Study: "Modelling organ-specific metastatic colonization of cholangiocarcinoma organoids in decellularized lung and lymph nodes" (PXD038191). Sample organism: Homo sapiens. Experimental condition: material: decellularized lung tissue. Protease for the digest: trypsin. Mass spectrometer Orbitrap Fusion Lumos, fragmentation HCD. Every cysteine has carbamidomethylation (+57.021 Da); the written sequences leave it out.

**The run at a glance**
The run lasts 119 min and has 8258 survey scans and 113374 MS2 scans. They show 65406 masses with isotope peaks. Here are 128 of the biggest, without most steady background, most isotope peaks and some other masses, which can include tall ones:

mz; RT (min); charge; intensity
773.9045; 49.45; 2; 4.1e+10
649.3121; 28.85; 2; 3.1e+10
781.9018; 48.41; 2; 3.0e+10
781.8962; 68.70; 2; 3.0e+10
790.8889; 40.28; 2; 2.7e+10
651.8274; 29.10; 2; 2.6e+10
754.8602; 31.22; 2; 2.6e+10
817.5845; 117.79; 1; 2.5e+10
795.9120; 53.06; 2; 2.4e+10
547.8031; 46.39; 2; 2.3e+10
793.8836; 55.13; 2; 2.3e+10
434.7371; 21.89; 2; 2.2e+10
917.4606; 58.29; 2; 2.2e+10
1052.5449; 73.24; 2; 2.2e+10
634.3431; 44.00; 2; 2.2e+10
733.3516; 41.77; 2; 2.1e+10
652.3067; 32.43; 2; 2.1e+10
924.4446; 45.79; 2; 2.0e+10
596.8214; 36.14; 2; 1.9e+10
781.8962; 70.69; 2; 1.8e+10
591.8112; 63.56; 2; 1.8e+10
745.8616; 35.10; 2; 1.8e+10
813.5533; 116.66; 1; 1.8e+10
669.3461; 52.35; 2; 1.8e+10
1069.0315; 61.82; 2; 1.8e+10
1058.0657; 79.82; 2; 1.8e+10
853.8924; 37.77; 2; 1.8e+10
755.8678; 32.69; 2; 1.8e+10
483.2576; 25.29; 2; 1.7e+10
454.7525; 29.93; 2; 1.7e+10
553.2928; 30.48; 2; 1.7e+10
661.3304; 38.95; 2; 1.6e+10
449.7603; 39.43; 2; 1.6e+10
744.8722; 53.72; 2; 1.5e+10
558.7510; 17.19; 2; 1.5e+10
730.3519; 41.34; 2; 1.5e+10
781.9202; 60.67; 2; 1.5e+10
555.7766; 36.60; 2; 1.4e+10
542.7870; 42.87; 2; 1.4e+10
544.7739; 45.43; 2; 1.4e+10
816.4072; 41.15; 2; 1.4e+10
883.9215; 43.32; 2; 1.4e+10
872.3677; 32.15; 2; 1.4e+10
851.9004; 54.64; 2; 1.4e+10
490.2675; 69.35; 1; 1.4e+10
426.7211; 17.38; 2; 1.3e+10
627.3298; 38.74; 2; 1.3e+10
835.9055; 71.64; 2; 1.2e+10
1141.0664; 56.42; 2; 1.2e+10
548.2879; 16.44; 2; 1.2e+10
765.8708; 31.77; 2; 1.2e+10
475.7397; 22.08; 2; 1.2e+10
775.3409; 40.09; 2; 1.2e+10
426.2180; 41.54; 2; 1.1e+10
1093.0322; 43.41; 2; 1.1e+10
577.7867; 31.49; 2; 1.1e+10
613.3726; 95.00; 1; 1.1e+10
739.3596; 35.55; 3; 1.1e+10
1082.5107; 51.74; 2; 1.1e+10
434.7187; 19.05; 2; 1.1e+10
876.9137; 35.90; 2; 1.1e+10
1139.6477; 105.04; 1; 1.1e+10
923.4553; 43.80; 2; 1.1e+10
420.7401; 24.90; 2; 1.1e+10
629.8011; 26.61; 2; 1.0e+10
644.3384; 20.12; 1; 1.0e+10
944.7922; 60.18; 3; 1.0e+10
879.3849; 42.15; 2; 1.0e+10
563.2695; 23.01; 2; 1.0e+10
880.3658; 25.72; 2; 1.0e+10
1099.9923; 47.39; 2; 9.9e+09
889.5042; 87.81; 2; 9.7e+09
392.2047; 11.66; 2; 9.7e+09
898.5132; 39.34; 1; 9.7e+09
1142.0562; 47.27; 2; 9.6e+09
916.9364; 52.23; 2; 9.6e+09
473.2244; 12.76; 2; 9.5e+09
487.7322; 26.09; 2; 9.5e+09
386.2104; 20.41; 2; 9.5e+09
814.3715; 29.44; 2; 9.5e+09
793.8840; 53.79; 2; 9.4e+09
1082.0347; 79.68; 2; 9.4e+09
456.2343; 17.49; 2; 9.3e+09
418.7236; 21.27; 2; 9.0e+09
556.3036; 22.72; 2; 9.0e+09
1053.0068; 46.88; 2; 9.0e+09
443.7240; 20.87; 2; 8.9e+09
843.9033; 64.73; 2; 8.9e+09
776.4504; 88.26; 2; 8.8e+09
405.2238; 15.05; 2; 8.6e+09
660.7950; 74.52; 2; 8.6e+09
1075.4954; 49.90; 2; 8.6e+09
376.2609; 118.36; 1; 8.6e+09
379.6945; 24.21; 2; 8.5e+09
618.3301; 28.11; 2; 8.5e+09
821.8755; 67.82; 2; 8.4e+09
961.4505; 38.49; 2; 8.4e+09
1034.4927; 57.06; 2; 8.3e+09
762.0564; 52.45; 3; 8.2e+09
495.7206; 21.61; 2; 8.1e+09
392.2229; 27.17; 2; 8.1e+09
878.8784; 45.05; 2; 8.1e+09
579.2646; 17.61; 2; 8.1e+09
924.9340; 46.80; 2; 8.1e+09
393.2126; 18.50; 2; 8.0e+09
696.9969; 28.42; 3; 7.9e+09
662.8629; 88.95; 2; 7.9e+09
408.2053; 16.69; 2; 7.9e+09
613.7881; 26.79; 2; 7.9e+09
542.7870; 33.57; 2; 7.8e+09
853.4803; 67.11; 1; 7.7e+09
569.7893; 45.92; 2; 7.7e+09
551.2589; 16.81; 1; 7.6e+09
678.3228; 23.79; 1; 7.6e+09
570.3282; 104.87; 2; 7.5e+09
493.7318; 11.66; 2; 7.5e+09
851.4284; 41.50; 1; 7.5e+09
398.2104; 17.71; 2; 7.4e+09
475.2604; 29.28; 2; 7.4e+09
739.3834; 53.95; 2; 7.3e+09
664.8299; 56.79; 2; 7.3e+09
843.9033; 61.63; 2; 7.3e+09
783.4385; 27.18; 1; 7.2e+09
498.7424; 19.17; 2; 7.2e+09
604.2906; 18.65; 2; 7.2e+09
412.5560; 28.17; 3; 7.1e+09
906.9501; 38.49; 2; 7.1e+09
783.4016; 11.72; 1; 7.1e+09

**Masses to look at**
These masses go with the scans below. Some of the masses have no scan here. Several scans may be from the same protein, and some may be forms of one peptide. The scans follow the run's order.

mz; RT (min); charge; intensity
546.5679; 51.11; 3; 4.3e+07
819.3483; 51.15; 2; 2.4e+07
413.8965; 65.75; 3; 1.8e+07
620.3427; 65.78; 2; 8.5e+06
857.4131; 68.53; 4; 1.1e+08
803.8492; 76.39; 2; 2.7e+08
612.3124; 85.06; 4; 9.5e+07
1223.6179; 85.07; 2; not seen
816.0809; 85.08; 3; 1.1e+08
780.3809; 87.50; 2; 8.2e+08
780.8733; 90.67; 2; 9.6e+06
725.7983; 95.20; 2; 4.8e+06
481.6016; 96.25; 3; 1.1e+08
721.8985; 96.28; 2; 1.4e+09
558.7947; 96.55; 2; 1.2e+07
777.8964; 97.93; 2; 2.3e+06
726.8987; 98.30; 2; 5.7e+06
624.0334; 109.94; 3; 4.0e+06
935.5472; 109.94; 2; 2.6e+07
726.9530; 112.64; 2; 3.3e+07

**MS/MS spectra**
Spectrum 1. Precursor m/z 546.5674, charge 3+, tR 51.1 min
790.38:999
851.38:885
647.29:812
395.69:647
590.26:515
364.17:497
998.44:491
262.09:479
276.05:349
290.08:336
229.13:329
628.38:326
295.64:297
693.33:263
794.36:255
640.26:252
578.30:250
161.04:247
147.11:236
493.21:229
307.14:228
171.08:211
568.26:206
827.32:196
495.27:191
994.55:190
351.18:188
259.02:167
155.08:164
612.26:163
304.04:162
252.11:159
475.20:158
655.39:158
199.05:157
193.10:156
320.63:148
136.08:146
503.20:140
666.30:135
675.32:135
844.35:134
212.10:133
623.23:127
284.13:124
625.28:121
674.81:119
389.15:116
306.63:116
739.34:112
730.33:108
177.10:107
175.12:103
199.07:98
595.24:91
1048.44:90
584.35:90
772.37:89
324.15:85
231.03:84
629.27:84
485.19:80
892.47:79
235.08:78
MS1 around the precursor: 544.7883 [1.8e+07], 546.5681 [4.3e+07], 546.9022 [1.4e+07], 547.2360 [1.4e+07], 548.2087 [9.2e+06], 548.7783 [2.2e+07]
Labelled peaks:
147.11 → y(1)+
155.08 → int(GP)
252.11 → int(NH)
262.09 → a(2)+
284.13 → int(GPE)
290.08 → b(2)+
295.64 → y(5)++
307.14 → y(2)+
320.63 → b(5)++
324.15 → y(6)++
351.18 → int(VNH)
364.17 → y(3)+
389.15 → b(3)+
475.20 → y(4)-H2O+
485.19 → b(4)-H2O+
493.21 → y(4)+
503.20 → b(4)+
568.26 → y(10)++
590.26 → y(5)+
612.26 → a(5)+
623.23 → b(5)-NH3+
625.28 → y(11)++
629.27 → y(6)-H2O+
640.26 → b(5)+
647.29 → y(6)+
666.30 → y(12)-NH3++
674.81 → y(12)++
675.32 → y(12)++ M+1
730.33 → y(13)-H2O++
739.34 → y(13)++
794.36 → y(7)+
827.32 → b(7)-NH3+
844.35 → b(7)+
851.38 → y(8)+
998.44 → y(9)+
1048.44 → b(9)+
Plausible peptides:
1) CEVNHFGFGPEGCK (prob. 0.99)
From: Laminin subunit gamma-1 (LAMC1, P11047)

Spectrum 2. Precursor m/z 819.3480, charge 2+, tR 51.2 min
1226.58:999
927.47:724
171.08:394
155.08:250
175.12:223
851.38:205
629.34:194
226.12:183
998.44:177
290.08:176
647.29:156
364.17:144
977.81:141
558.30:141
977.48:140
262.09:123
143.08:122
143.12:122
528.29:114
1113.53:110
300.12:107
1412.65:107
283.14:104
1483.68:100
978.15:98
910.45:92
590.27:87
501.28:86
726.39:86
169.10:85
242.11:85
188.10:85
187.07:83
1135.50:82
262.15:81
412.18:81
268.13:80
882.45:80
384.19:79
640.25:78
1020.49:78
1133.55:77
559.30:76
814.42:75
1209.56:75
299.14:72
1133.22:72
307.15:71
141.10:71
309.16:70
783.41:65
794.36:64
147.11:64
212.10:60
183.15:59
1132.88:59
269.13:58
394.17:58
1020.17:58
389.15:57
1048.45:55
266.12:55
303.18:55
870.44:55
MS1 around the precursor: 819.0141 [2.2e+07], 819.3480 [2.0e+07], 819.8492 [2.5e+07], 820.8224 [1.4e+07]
Same neutral mass as scan 1, at another charge and at about the same time. The peaks in common include that scan's y(1)+, y(2)+, y(3)+, y(5)+, y(6)+, y(7)+, y(8)+ and y(9)+.
Labelled peaks:
147.11 → y(1)+
262.09 → a(2)+
290.08 → b(2)+
307.15 → y(2)+
364.17 → y(3)+
389.15 → b(3)+
590.27 → y(5)+
640.25 → b(5)+
647.29 → y(6)+
794.36 → y(7)+
851.38 → y(8)+
998.44 → y(9)+
1048.45 → b(9)+
1135.50 → y(10)+
Plausible peptides:
1) CEVNHFGFGPEGCK (prob. 0.99)
From: Laminin subunit gamma-1 (LAMC1, P11047)

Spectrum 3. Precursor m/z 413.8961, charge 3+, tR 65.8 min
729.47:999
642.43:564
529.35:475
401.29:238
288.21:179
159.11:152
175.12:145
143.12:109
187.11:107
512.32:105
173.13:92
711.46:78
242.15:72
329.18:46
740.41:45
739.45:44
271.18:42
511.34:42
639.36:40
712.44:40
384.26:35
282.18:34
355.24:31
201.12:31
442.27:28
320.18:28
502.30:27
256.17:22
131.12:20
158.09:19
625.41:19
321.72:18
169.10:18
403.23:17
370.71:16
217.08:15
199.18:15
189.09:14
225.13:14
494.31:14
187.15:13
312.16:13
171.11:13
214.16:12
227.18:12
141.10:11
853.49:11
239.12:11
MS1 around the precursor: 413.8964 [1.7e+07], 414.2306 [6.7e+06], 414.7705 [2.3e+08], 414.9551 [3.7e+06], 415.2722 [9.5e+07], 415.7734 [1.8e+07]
Labelled peaks:
143.12 → a(2)+
158.09 → y(1)-NH3+
171.11 → b(2)+
175.12 → y(1)+
271.18 → y(2)-NH3+
288.21 → y(2)+
320.18 → y(5)++
370.71 → y(6)++
403.23 → y(3)+
502.30 → y(4)+
639.36 → y(5)+
740.41 → y(6)+
853.49 → y(7)+
Plausible peptides:
1) GLDTLTHVDLR (prob. 0.99)
From: Leucine-rich repeat LGI family member 4 (LGI4, Q8N135)

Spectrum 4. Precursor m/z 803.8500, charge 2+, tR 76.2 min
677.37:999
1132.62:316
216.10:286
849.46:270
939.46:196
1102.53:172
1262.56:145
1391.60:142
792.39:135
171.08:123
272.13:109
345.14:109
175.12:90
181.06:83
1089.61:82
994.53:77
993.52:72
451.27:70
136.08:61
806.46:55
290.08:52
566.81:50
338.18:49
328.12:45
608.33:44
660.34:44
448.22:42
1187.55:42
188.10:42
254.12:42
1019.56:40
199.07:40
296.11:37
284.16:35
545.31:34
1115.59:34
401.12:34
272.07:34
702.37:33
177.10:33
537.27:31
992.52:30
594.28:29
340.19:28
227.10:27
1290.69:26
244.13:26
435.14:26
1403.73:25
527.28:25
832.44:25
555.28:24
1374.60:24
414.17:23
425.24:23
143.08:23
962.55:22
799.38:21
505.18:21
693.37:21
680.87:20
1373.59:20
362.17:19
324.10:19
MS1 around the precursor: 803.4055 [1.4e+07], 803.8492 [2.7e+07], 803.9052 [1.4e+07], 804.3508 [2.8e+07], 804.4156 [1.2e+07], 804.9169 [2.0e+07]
Labelled peaks:
136.08 → immonium Y
175.12 → y(1)+
188.10 → a(2)+
199.07 → b(2)-NH3+
216.10 → b(2)+
227.10 → int(PE)
272.07 → int(EC-H2O)
290.08 → int(EC)
296.11 → int(CY-CO)
324.10 → int(CY)
328.12 → b(3)-NH3+
338.18 → y(2)+
340.19 → int(PEL)
345.14 → b(3)+
451.27 → y(3)+
505.18 → b(4)+
660.34 → y(5)-NH3+
677.37 → y(5)+
792.39 → y(6)+
939.46 → y(7)+
1102.53 → y(8)+
1262.56 → y(9)+
1373.59 → y(10)-H2O+
1374.60 → y(10)-H2O+ M+1
1391.60 → y(10)+
Plausible peptides:
1) SQECYFDPELYR (prob. 0.99)
From: Laminin subunit gamma-1 (LAMC1, P11047)

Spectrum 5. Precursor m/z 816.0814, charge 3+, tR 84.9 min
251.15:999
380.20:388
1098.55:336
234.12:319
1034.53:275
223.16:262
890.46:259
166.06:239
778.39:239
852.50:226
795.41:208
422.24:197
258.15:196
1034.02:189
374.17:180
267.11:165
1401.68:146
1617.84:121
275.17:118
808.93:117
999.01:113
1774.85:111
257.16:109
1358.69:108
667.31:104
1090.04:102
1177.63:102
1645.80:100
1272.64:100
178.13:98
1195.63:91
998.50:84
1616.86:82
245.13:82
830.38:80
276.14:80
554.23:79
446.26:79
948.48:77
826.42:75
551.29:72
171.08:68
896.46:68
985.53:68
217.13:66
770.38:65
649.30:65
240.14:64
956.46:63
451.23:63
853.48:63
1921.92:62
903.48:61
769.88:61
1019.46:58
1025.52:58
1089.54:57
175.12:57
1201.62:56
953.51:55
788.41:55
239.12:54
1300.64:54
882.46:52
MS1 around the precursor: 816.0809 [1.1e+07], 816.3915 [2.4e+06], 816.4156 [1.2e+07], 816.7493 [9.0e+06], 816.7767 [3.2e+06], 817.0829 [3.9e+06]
Labelled peaks:
217.13 → int(PF-CO)
223.16 → a(2)+
239.12 → int(HE-CO)
245.13 → int(PF)
251.15 → b(2)+
257.16 → y(2)-H2O+
258.15 → y(2)-NH3+
267.11 → int(HE)
275.17 → y(2)+
276.14 → int(FQ)
374.17 → int(PFE)
380.20 → b(3)+
422.24 → y(3)+
451.23 → b(4)+
551.29 → y(4)+
649.30 → b(6)-H2O+
667.31 → b(6)+
778.39 → y(6)-NH3+
795.41 → y(6)+
808.93 → y(13)++
826.42 → b(14)++
830.38 → b(7)+
890.46 → y(14)++
896.46 → y(7)+
948.48 → b(16)++
998.50 → y(16)++
999.01 → y(16)++ M+1
1025.52 → y(17)-NH3++
1034.02 → y(17)++
1034.53 → y(17)++ M+1
1089.54 → y(18)-H2O++
1090.04 → y(18)-NH3++
1098.55 → y(18)++
1177.63 → y(10)+
1616.86 → y(13)+
Plausible peptides:
1) LHEATDYPWRPALTPFEFQK (prob. 0.99)
From: Laminin subunit gamma-1 (LAMC1, P11047)

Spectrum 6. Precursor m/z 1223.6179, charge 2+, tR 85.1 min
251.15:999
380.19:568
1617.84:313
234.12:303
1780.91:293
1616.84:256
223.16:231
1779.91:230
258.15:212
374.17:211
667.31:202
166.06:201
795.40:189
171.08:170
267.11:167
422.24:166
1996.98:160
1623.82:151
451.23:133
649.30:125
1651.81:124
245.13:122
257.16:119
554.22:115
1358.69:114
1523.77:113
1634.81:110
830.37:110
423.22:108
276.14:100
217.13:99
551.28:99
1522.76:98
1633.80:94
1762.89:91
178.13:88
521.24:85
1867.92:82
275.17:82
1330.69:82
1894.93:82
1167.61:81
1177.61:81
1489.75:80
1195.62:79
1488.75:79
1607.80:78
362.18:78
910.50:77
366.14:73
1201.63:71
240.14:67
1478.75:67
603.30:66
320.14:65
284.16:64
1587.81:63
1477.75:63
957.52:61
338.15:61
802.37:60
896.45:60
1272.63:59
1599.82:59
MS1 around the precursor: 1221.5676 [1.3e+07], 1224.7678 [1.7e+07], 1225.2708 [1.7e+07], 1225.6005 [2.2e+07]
Same neutral mass as scan 5, in a different charge state and at about the same time. Recurring here: scan 5's b(7)+, y(2)+, y(3)+, y(4)+, y(6)+, y(7)+, y(10)+ and y(13)+.
Labelled peaks:
217.13 → int(PF-CO)
223.16 → a(2)+
245.13 → int(PF)
251.15 → b(2)+
257.16 → y(2)-H2O+
258.15 → y(2)-NH3+
267.11 → int(HE)
275.17 → y(2)+
276.14 → int(FQ)
320.14 → int(HEA-H2O)
338.15 → int(HEA)
362.18 → b(3)-H2O+
374.17 → int(PFE)
380.19 → b(3)+
422.24 → y(3)+
451.23 → b(4)+
521.24 → int(PFEF)
551.28 → y(4)+
649.30 → b(6)-H2O+
667.31 → b(6)+
795.40 → y(6)+
802.37 → a(7)+
830.37 → b(7)+
896.45 → y(7)+
1177.61 → y(10)+
1599.82 → y(13)-NH3+
1616.84 → y(13)+
1617.84 → y(13)+ M+1
1623.82 → a(14)+
1633.80 → b(14)-H2O+
1634.81 → b(14)-NH3+
1651.81 → b(14)+
1762.89 → y(14)-NH3+
1779.91 → y(14)+
1780.91 → y(14)+ M+1
1894.93 → y(15)+
Plausible peptides:
1) LHEATDYPWRPALTPFEFQK (prob. 0.99)
From: Laminin subunit gamma-1 (LAMC1, P11047)

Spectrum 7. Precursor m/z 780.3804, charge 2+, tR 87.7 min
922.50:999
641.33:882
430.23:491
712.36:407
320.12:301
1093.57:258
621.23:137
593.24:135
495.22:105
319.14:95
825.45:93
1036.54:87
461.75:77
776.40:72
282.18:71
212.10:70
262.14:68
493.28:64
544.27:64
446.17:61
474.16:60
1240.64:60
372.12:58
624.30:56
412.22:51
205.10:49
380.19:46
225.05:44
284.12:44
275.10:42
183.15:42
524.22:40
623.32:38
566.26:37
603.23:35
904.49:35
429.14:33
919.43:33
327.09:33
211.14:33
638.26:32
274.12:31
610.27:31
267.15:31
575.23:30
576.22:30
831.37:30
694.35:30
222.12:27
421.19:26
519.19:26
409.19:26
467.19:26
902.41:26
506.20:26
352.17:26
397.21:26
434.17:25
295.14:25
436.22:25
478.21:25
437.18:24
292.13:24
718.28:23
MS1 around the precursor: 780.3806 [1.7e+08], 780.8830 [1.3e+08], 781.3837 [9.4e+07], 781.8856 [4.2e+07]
Labelled peaks:
183.15 → int(PL-CO)
205.10 → int(GF)
211.14 → int(PL)
212.10 → int(NP)
262.14 → y(2)+
267.15 → int(FF-CO)
282.18 → int(PLA)
284.12 → int(PAD)
292.13 → a(3)+
295.14 → int(FF)
319.14 → int(FGN)
320.12 → b(3)+
352.17 → int(GFF)
380.19 → int(APNP)
409.19 → int(GFFG)
412.22 → y(4)-H2O+
430.23 → y(4)+
461.75 → y(9)++
467.19 → b(4)+
493.28 → int(PLAPN)
495.22 → int(PNPAD)
506.20 → b(5)-H2O+
524.22 → b(5)+
544.27 → y(5)+
610.27 → a(6)+
621.23 → b(6)-NH3+
623.32 → y(6)-H2O+
624.30 → y(6)-NH3+
638.26 → b(6)+
641.33 → y(6)+
694.35 → y(13)++
712.36 → y(7)+
718.28 → b(7)-NH3+
825.45 → y(8)+
831.37 → b(8)-NH3+
902.41 → b(9)-NH3+
904.49 → y(9)-H2O+
919.43 → b(9)+
922.50 → y(9)+
1036.54 → y(10)+
1093.57 → y(11)+
1240.64 → y(12)+
Plausible peptides:
1) DGFFGNPLAPNPADK (prob. 0.99)
From: Laminin subunit gamma-1 (LAMC1, P11047)

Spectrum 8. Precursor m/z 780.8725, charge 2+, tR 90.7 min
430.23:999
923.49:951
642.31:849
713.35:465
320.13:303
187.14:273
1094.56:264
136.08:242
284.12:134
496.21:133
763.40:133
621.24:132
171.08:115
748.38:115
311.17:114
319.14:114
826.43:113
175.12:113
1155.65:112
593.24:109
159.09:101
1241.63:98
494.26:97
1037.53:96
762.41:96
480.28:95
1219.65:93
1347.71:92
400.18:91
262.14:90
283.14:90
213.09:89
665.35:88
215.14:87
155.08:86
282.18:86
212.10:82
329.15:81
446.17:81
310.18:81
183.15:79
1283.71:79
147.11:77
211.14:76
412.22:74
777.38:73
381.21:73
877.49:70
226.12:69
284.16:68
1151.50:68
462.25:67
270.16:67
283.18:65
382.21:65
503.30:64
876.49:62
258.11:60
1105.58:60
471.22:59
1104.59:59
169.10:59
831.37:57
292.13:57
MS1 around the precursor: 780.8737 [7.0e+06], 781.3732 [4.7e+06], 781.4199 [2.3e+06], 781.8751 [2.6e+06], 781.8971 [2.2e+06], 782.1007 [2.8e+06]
Compared with scan 7, this peptide measures about 0.98 Da heavier. Shared peaks include that scan's b(3)+, y(2)+ and y(4)+. Shifted by that mass, divided by the ion's charge: that scan's y(6)+ to 642.31, y(7)+ to 713.35, y(8)+ to 826.43, y(9)+ to 923.49, y(9)++ to 462.25.
Labelled peaks:
147.11 → y(1)+
169.10 → int(AP)
183.15 → int(PL-CO)
211.14 → int(PL)
212.10 → int(NP)
213.09 → int(PN(+0.98))
262.14 → y(2)+
282.18 → int(PLA)
284.12 → int(APN(+0.98))
292.13 → a(3)+
319.14 → int(FGN)
320.13 → b(3)+
382.21 → int(GNPL)
412.22 → y(4)-H2O+
430.23 → y(4)+
462.25 → y(9)++
494.26 → int(PLAPN(+0.98))
621.24 → b(6)-NH3+
642.31 → y(6)+
713.35 → y(7)+
826.43 → y(8)+
831.37 → b(8)-NH3+
923.49 → y(9)+
1037.53 → y(10)+
1094.56 → y(11)+
1241.63 → y(12)+
Plausible peptides:
1) DGFFGNPLAPN(+0.98)PADK (prob. 0.98)
From: Laminin subunit gamma-1 (LAMC1, P11047)

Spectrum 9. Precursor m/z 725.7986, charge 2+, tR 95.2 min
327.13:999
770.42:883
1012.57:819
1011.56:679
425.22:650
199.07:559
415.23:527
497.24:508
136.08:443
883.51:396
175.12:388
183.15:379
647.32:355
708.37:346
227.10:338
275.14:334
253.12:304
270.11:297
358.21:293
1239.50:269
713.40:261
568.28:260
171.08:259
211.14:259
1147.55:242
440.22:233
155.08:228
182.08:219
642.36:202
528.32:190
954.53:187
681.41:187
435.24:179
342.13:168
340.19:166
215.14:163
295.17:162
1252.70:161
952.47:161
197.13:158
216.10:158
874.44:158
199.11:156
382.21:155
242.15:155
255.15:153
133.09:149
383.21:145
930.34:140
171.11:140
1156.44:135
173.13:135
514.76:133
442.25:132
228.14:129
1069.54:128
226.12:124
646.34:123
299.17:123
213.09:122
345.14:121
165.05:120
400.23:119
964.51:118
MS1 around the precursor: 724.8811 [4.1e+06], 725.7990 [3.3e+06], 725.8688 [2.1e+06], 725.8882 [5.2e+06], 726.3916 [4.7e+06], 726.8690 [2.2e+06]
Compared with scan 4, this peptide measures about 156.10 Da lighter. Shared peaks include scan 4's b(2)+ and b(3)+. Moved by the same mass: that scan's y(2)+ to 182.08 (y(1)+ here), y(3)+ to 295.17 (y(2)+ here).
Labelled peaks:
136.08 → immonium Y
182.08 → y(1)+
199.07 → b(2)-NH3+
216.10 → b(2)+
295.17 → y(2)+
327.13 → b(3)-H2O+
345.14 → b(3)+
930.34 → b(7)+
1156.44 → b(9)+
Plausible peptides:
1) SQECYFDPELY (prob. 0.99)
From: Laminin subunit gamma-1 (LAMC1, P11047)

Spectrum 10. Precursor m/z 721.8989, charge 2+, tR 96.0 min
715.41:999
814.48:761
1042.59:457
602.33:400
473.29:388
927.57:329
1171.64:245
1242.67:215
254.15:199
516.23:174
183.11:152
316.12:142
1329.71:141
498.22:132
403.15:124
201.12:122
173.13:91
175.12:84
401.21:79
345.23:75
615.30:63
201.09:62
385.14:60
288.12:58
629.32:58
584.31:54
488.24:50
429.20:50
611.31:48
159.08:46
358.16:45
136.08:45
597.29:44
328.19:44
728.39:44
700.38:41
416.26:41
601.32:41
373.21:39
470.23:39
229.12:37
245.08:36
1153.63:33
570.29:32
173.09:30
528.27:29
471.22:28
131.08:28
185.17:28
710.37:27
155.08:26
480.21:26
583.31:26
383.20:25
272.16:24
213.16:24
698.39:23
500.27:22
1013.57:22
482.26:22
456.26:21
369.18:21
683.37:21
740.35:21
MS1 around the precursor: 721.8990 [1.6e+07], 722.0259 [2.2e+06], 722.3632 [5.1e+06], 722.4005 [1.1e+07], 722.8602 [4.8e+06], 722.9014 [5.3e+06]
Labelled peaks:
131.08 → int(SA-CO)
159.08 → int(SA)
173.09 → int(AE-CO)
173.13 → a(2)+
175.12 → y(1)+
183.11 → b(2)-H2O+
185.17 → int(LV-CO)
201.09 → int(AE)
201.12 → b(2)+
213.16 → int(LV)
229.12 → int(DL)
245.08 → int(ED)
254.15 → b(3)-H2O+
272.16 → b(3)+
288.12 → int(SAE)
316.12 → int(AED)
345.23 → y(3)+
358.16 → int(EDL)
373.21 → a(4)+
383.20 → b(4)-H2O+
401.21 → b(4)+
403.15 → int(SAED)
416.26 → y(4)+
429.20 → int(AEDL)
456.26 → y(5)-NH3+
473.29 → y(5)+
488.24 → a(5)+
498.22 → b(5)-H2O+
516.23 → b(5)+
601.32 → a(6)+
602.33 → y(6)+
611.31 → b(6)-H2O+
629.32 → b(6)+
698.39 → y(7)-NH3+
710.37 → b(7)-H2O+
715.41 → y(7)+
728.39 → b(7)+
814.48 → y(8)+
927.57 → y(9)+
1042.59 → y(10)+
1153.63 → y(11)-H2O+
1171.64 → y(11)+
1242.67 → y(12)+
1329.71 → y(13)+
Plausible peptides:
1) LSAEDLVLEGAGLR (prob. 0.99)
From: Laminin subunit gamma-1 (LAMC1, P11047)

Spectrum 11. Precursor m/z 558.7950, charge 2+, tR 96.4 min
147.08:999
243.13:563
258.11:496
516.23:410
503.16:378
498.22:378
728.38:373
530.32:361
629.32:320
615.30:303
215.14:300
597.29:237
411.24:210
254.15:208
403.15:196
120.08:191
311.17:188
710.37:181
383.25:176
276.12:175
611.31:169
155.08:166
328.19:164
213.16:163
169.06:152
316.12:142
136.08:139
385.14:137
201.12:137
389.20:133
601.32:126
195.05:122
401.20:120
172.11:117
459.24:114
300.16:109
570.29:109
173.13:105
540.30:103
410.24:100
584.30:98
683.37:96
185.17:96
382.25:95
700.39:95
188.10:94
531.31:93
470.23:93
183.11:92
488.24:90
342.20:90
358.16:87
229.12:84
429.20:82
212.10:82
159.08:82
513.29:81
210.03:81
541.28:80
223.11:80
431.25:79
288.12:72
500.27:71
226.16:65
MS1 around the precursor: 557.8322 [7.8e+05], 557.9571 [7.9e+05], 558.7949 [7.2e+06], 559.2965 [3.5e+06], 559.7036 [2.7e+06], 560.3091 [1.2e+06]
Relative to scan 10, the neutral mass is about 326.21 Da lighter. The peaks in common include that scan's b(2)+, b(4)+, b(5)+, b(6)+ and b(7)+. Moved by the same mass: scan 10's y(5)+ to 147.08 (y(2)+ here), y(6)+ to 276.12 (y(3)+ here), y(7)+ to 389.20 (y(4)+ here).
Labelled peaks:
147.08 → y(2)+
173.13 → a(2)+
183.11 → b(2)-H2O+
201.12 → b(2)+
254.15 → b(3)-H2O+
258.11 → y(3)-H2O+
276.12 → y(3)+
288.12 → int(SAE)
300.16 → int(LEG)
316.12 → int(AED)
328.19 → int(DLV)
342.20 → int(VLE)
358.16 → int(EDL)
389.20 → y(4)+
401.20 → b(4)+
403.15 → int(SAED)
429.20 → int(AEDL)
488.24 → a(5)+
498.22 → b(5)-H2O+
516.23 → b(5)+
601.32 → a(6)+
611.31 → b(6)-H2O+
629.32 → b(6)+
700.39 → a(7)+
710.37 → b(7)-H2O+
728.38 → b(7)+
Plausible peptides:
1) LSAEDLVLEGA (prob. 0.99)
From: Laminin subunit gamma-1 (LAMC1, P11047)

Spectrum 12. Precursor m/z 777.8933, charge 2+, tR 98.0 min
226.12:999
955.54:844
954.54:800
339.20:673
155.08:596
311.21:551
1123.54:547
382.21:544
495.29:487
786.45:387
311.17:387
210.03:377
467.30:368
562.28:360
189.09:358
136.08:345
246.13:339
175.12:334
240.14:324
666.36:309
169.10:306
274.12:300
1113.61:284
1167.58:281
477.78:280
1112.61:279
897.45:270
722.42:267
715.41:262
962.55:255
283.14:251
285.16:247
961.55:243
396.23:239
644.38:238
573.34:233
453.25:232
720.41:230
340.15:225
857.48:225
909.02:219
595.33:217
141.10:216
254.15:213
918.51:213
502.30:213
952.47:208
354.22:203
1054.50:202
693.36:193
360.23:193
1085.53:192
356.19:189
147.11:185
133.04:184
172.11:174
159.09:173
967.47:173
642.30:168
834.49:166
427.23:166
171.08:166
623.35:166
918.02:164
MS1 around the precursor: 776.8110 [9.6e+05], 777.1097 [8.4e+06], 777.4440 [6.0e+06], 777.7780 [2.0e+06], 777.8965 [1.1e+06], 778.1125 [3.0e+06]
Labelled peaks:
133.04 → a(1)+
136.08 → immonium Y
159.09 → immonium W
175.12 → y(1)+
246.13 → a(2)+
274.12 → b(2)+
666.36 → y(5)+
967.47 → y(7)+
1054.50 → y(8)+
1167.58 → y(9)+
Plausible peptides:
1) CLILSWDYSLQR picked at isotope +1 (prob. 0.65)
From: Leucine-rich repeat LGI family member 4 (LGI4, Q8N135), if the peptide is right

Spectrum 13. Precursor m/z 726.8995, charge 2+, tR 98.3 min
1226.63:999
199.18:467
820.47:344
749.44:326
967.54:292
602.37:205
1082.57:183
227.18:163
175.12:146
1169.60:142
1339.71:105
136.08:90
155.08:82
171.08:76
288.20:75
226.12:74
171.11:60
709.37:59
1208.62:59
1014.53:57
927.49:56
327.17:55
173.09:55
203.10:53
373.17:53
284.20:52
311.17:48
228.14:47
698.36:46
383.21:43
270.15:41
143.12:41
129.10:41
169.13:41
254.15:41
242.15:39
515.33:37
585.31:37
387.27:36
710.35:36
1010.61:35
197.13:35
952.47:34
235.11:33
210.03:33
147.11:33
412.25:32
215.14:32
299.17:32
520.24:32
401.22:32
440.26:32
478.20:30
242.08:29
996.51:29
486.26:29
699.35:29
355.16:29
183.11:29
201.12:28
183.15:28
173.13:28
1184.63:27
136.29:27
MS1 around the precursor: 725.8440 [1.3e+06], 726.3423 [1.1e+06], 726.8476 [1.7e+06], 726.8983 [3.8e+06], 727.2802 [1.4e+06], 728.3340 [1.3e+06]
Labelled peaks:
143.12 → int(LG-CO)
171.11 → int(LG)
175.12 → y(1)+
199.18 → a(2)+
227.18 → b(2)+
228.14 → int(QV)
235.11 → int(FS)
284.20 → b(3)+
288.20 → y(2)+
373.17 → int(LGSD)
387.27 → y(3)+
486.26 → b(5)+
515.33 → y(4)+
585.31 → y(10)++
602.37 → y(5)+
749.44 → y(6)+
820.47 → y(7)+
967.54 → y(8)+
1082.57 → y(9)+
1169.60 → y(10)+
1208.62 → y(11)-H2O+
1226.63 → y(11)+
1339.71 → y(12)+
Plausible peptides:
1) ILGSDFAFSQVLR (prob. 0.99)
From: Leucine-rich repeat LGI family member 4 (LGI4, Q8N135)

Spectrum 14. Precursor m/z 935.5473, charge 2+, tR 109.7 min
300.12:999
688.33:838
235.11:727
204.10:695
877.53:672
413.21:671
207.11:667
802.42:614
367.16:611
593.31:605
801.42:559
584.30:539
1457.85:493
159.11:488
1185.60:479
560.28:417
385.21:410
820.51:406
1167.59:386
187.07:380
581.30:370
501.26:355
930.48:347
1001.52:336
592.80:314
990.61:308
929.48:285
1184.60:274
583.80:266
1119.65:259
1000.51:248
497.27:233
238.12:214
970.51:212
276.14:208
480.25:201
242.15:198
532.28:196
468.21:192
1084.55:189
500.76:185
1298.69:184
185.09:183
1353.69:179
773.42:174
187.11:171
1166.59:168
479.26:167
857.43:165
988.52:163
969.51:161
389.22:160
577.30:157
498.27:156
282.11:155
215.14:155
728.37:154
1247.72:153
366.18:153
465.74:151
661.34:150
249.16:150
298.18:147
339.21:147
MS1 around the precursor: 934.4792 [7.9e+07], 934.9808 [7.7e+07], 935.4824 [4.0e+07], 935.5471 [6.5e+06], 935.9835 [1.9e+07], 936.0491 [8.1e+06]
Labelled peaks:
820.51 → y(8)+
877.53 → y(9)+
990.61 → y(10)+
1119.65 → y(11)+
1247.72 → y(12)+
1457.85 → y(14)+
Plausible peptides:
1) GLLEPLQELGPPALVAPR (prob. 0.90)
From: Leucine-rich repeat LGI family member 4 (LGI4, Q8N135)

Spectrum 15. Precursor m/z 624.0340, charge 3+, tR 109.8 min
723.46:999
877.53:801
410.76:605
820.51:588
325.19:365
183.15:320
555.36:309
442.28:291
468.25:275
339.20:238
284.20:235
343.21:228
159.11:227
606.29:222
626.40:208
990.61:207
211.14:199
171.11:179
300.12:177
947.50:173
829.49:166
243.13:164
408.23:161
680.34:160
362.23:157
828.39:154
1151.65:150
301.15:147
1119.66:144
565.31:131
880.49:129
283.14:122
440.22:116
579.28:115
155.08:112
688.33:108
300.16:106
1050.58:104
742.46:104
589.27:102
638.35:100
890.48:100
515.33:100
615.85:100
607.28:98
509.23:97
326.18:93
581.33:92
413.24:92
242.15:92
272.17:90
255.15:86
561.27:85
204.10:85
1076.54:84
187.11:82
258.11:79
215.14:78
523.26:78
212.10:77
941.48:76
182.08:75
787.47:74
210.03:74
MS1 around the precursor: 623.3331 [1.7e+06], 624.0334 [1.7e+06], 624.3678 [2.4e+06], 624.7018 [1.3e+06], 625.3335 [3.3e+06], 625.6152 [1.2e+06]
The same neutral mass as scan 14, in a different charge state and at about the same time. Recurring here: that scan's y(8)+, y(9)+, y(10)+ and y(11)+.
Labelled peaks:
155.08 → int(GP)
171.11 → b(2)+
183.15 → int(PL-CO)
211.14 → int(PL)
215.14 → int(LE-CO)
242.15 → int(LQ)
243.13 → int(LE)
255.15 → y(2)-NH3+
258.11 → int(QE)
272.17 → y(2)+
284.20 → b(3)+
339.20 → int(PLQ)
343.21 → y(3)+
362.23 → y(7)++
410.76 → y(8)++
413.24 → b(4)+
442.28 → y(4)+
468.25 → int(EPLQ)
555.36 → y(5)+
615.85 → y(12)-NH3++
626.40 → y(6)+
638.35 → int(PLQELG)
723.46 → y(7)+
820.51 → y(8)+
877.53 → y(9)+
880.49 → b(8)+
990.61 → y(10)+
1050.58 → b(10)+
1119.66 → y(11)+
Plausible peptides:
1) GLLEPLQELGPPALVAPR (prob. 0.99)
From: Leucine-rich repeat LGI family member 4 (LGI4, Q8N135)

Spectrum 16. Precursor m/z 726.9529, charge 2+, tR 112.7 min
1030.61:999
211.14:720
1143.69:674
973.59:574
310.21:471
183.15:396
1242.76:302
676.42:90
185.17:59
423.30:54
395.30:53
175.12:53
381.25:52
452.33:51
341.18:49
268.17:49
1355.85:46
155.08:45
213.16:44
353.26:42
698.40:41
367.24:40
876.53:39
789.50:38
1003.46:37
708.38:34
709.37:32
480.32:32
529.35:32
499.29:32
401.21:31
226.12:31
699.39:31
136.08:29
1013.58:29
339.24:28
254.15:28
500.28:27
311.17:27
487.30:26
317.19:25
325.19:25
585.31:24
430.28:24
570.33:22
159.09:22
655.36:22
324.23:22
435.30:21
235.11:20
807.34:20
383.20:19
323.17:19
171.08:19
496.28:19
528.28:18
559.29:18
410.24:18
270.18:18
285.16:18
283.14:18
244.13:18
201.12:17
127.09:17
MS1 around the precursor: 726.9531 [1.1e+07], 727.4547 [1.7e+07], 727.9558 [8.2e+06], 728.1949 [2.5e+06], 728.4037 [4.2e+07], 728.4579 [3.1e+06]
Labelled peaks:
127.09 → int(GP-CO)
155.08 → int(GP)
175.12 → y(1)+
183.15 → a(2)+
185.17 → int(LV-CO)
201.12 → int(SL)
211.14 → b(2)+
213.16 → int(LV)
268.17 → int(LGP)
270.18 → int(VLG)
310.21 → b(3)+
317.19 → y(3)+
367.24 → int(VLGP)
395.30 → a(4)+
423.30 → b(4)+
430.28 → y(4)+
452.33 → a(5)+
480.32 → b(5)+
487.30 → y(9)++
529.35 → y(5)+
676.42 → y(6)+
789.50 → y(7)+
876.53 → y(8)+
973.59 → y(9)+
1013.58 → y(10)-NH3+
1030.61 → y(10)+
1143.69 → y(11)+
1242.76 → y(12)+
1355.85 → y(13)+
Plausible peptides:
1) PLVLGPSLFVLAAR (prob. 0.99)
From: Leucine-rich repeat LGI family member 4 (LGI4, Q8N135)

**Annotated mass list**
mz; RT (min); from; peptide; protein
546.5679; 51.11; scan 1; CEVNHFGFGPEGCK; LAMC1
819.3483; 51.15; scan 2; CEVNHFGFGPEGCK; LAMC1
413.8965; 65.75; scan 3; GLDTLTHVDLR; LGI4
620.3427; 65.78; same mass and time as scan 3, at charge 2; GLDTLTHVDLR; LGI4
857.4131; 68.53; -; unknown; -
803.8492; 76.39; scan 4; SQECYFDPELYR; LAMC1
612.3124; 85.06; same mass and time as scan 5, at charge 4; LHEATDYPWRPALTPFEFQK; LAMC1
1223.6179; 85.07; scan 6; LHEATDYPWRPALTPFEFQK; LAMC1
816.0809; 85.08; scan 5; LHEATDYPWRPALTPFEFQK; LAMC1
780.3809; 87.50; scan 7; DGFFGNPLAPNPADK; LAMC1
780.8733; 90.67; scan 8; DGFFGNPLAPN(+0.98)PADK; LAMC1
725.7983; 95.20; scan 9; SQECYFDPELY; LAMC1
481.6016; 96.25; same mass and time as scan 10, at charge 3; LSAEDLVLEGAGLR; LAMC1
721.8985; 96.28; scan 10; LSAEDLVLEGAGLR; LAMC1
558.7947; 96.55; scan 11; LSAEDLVLEGA; LAMC1
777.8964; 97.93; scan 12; CLILSWDYSLQR picked at isotope +1 (uncertain); LGI4, if the peptide is right
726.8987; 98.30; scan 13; ILGSDFAFSQVLR; LGI4
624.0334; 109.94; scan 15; GLLEPLQELGPPALVAPR; LGI4
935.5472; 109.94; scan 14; GLLEPLQELGPPALVAPR; LGI4
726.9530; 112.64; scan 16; PLVLGPSLFVLAAR; LGI4

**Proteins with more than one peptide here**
- Scans 1, 2, 4, 5, 6, 7, 8, 9, 10 and 11: 7 peptides of Laminin subunit gamma-1 (LAMC1, P11047). These scans cover residues 348-359, 590-603, 627-646, 866-880 and 968-981 of its 1609 residues.
- Scans 3, 13, 14, 15 and 16: 4 peptides of Leucine-rich repeat LGI family member 4 (LGI4, Q8N135). These scans cover residues 146-156, 273-286, 468-480 and 486-503 of its 537 residues. Scan 12 may belong here too.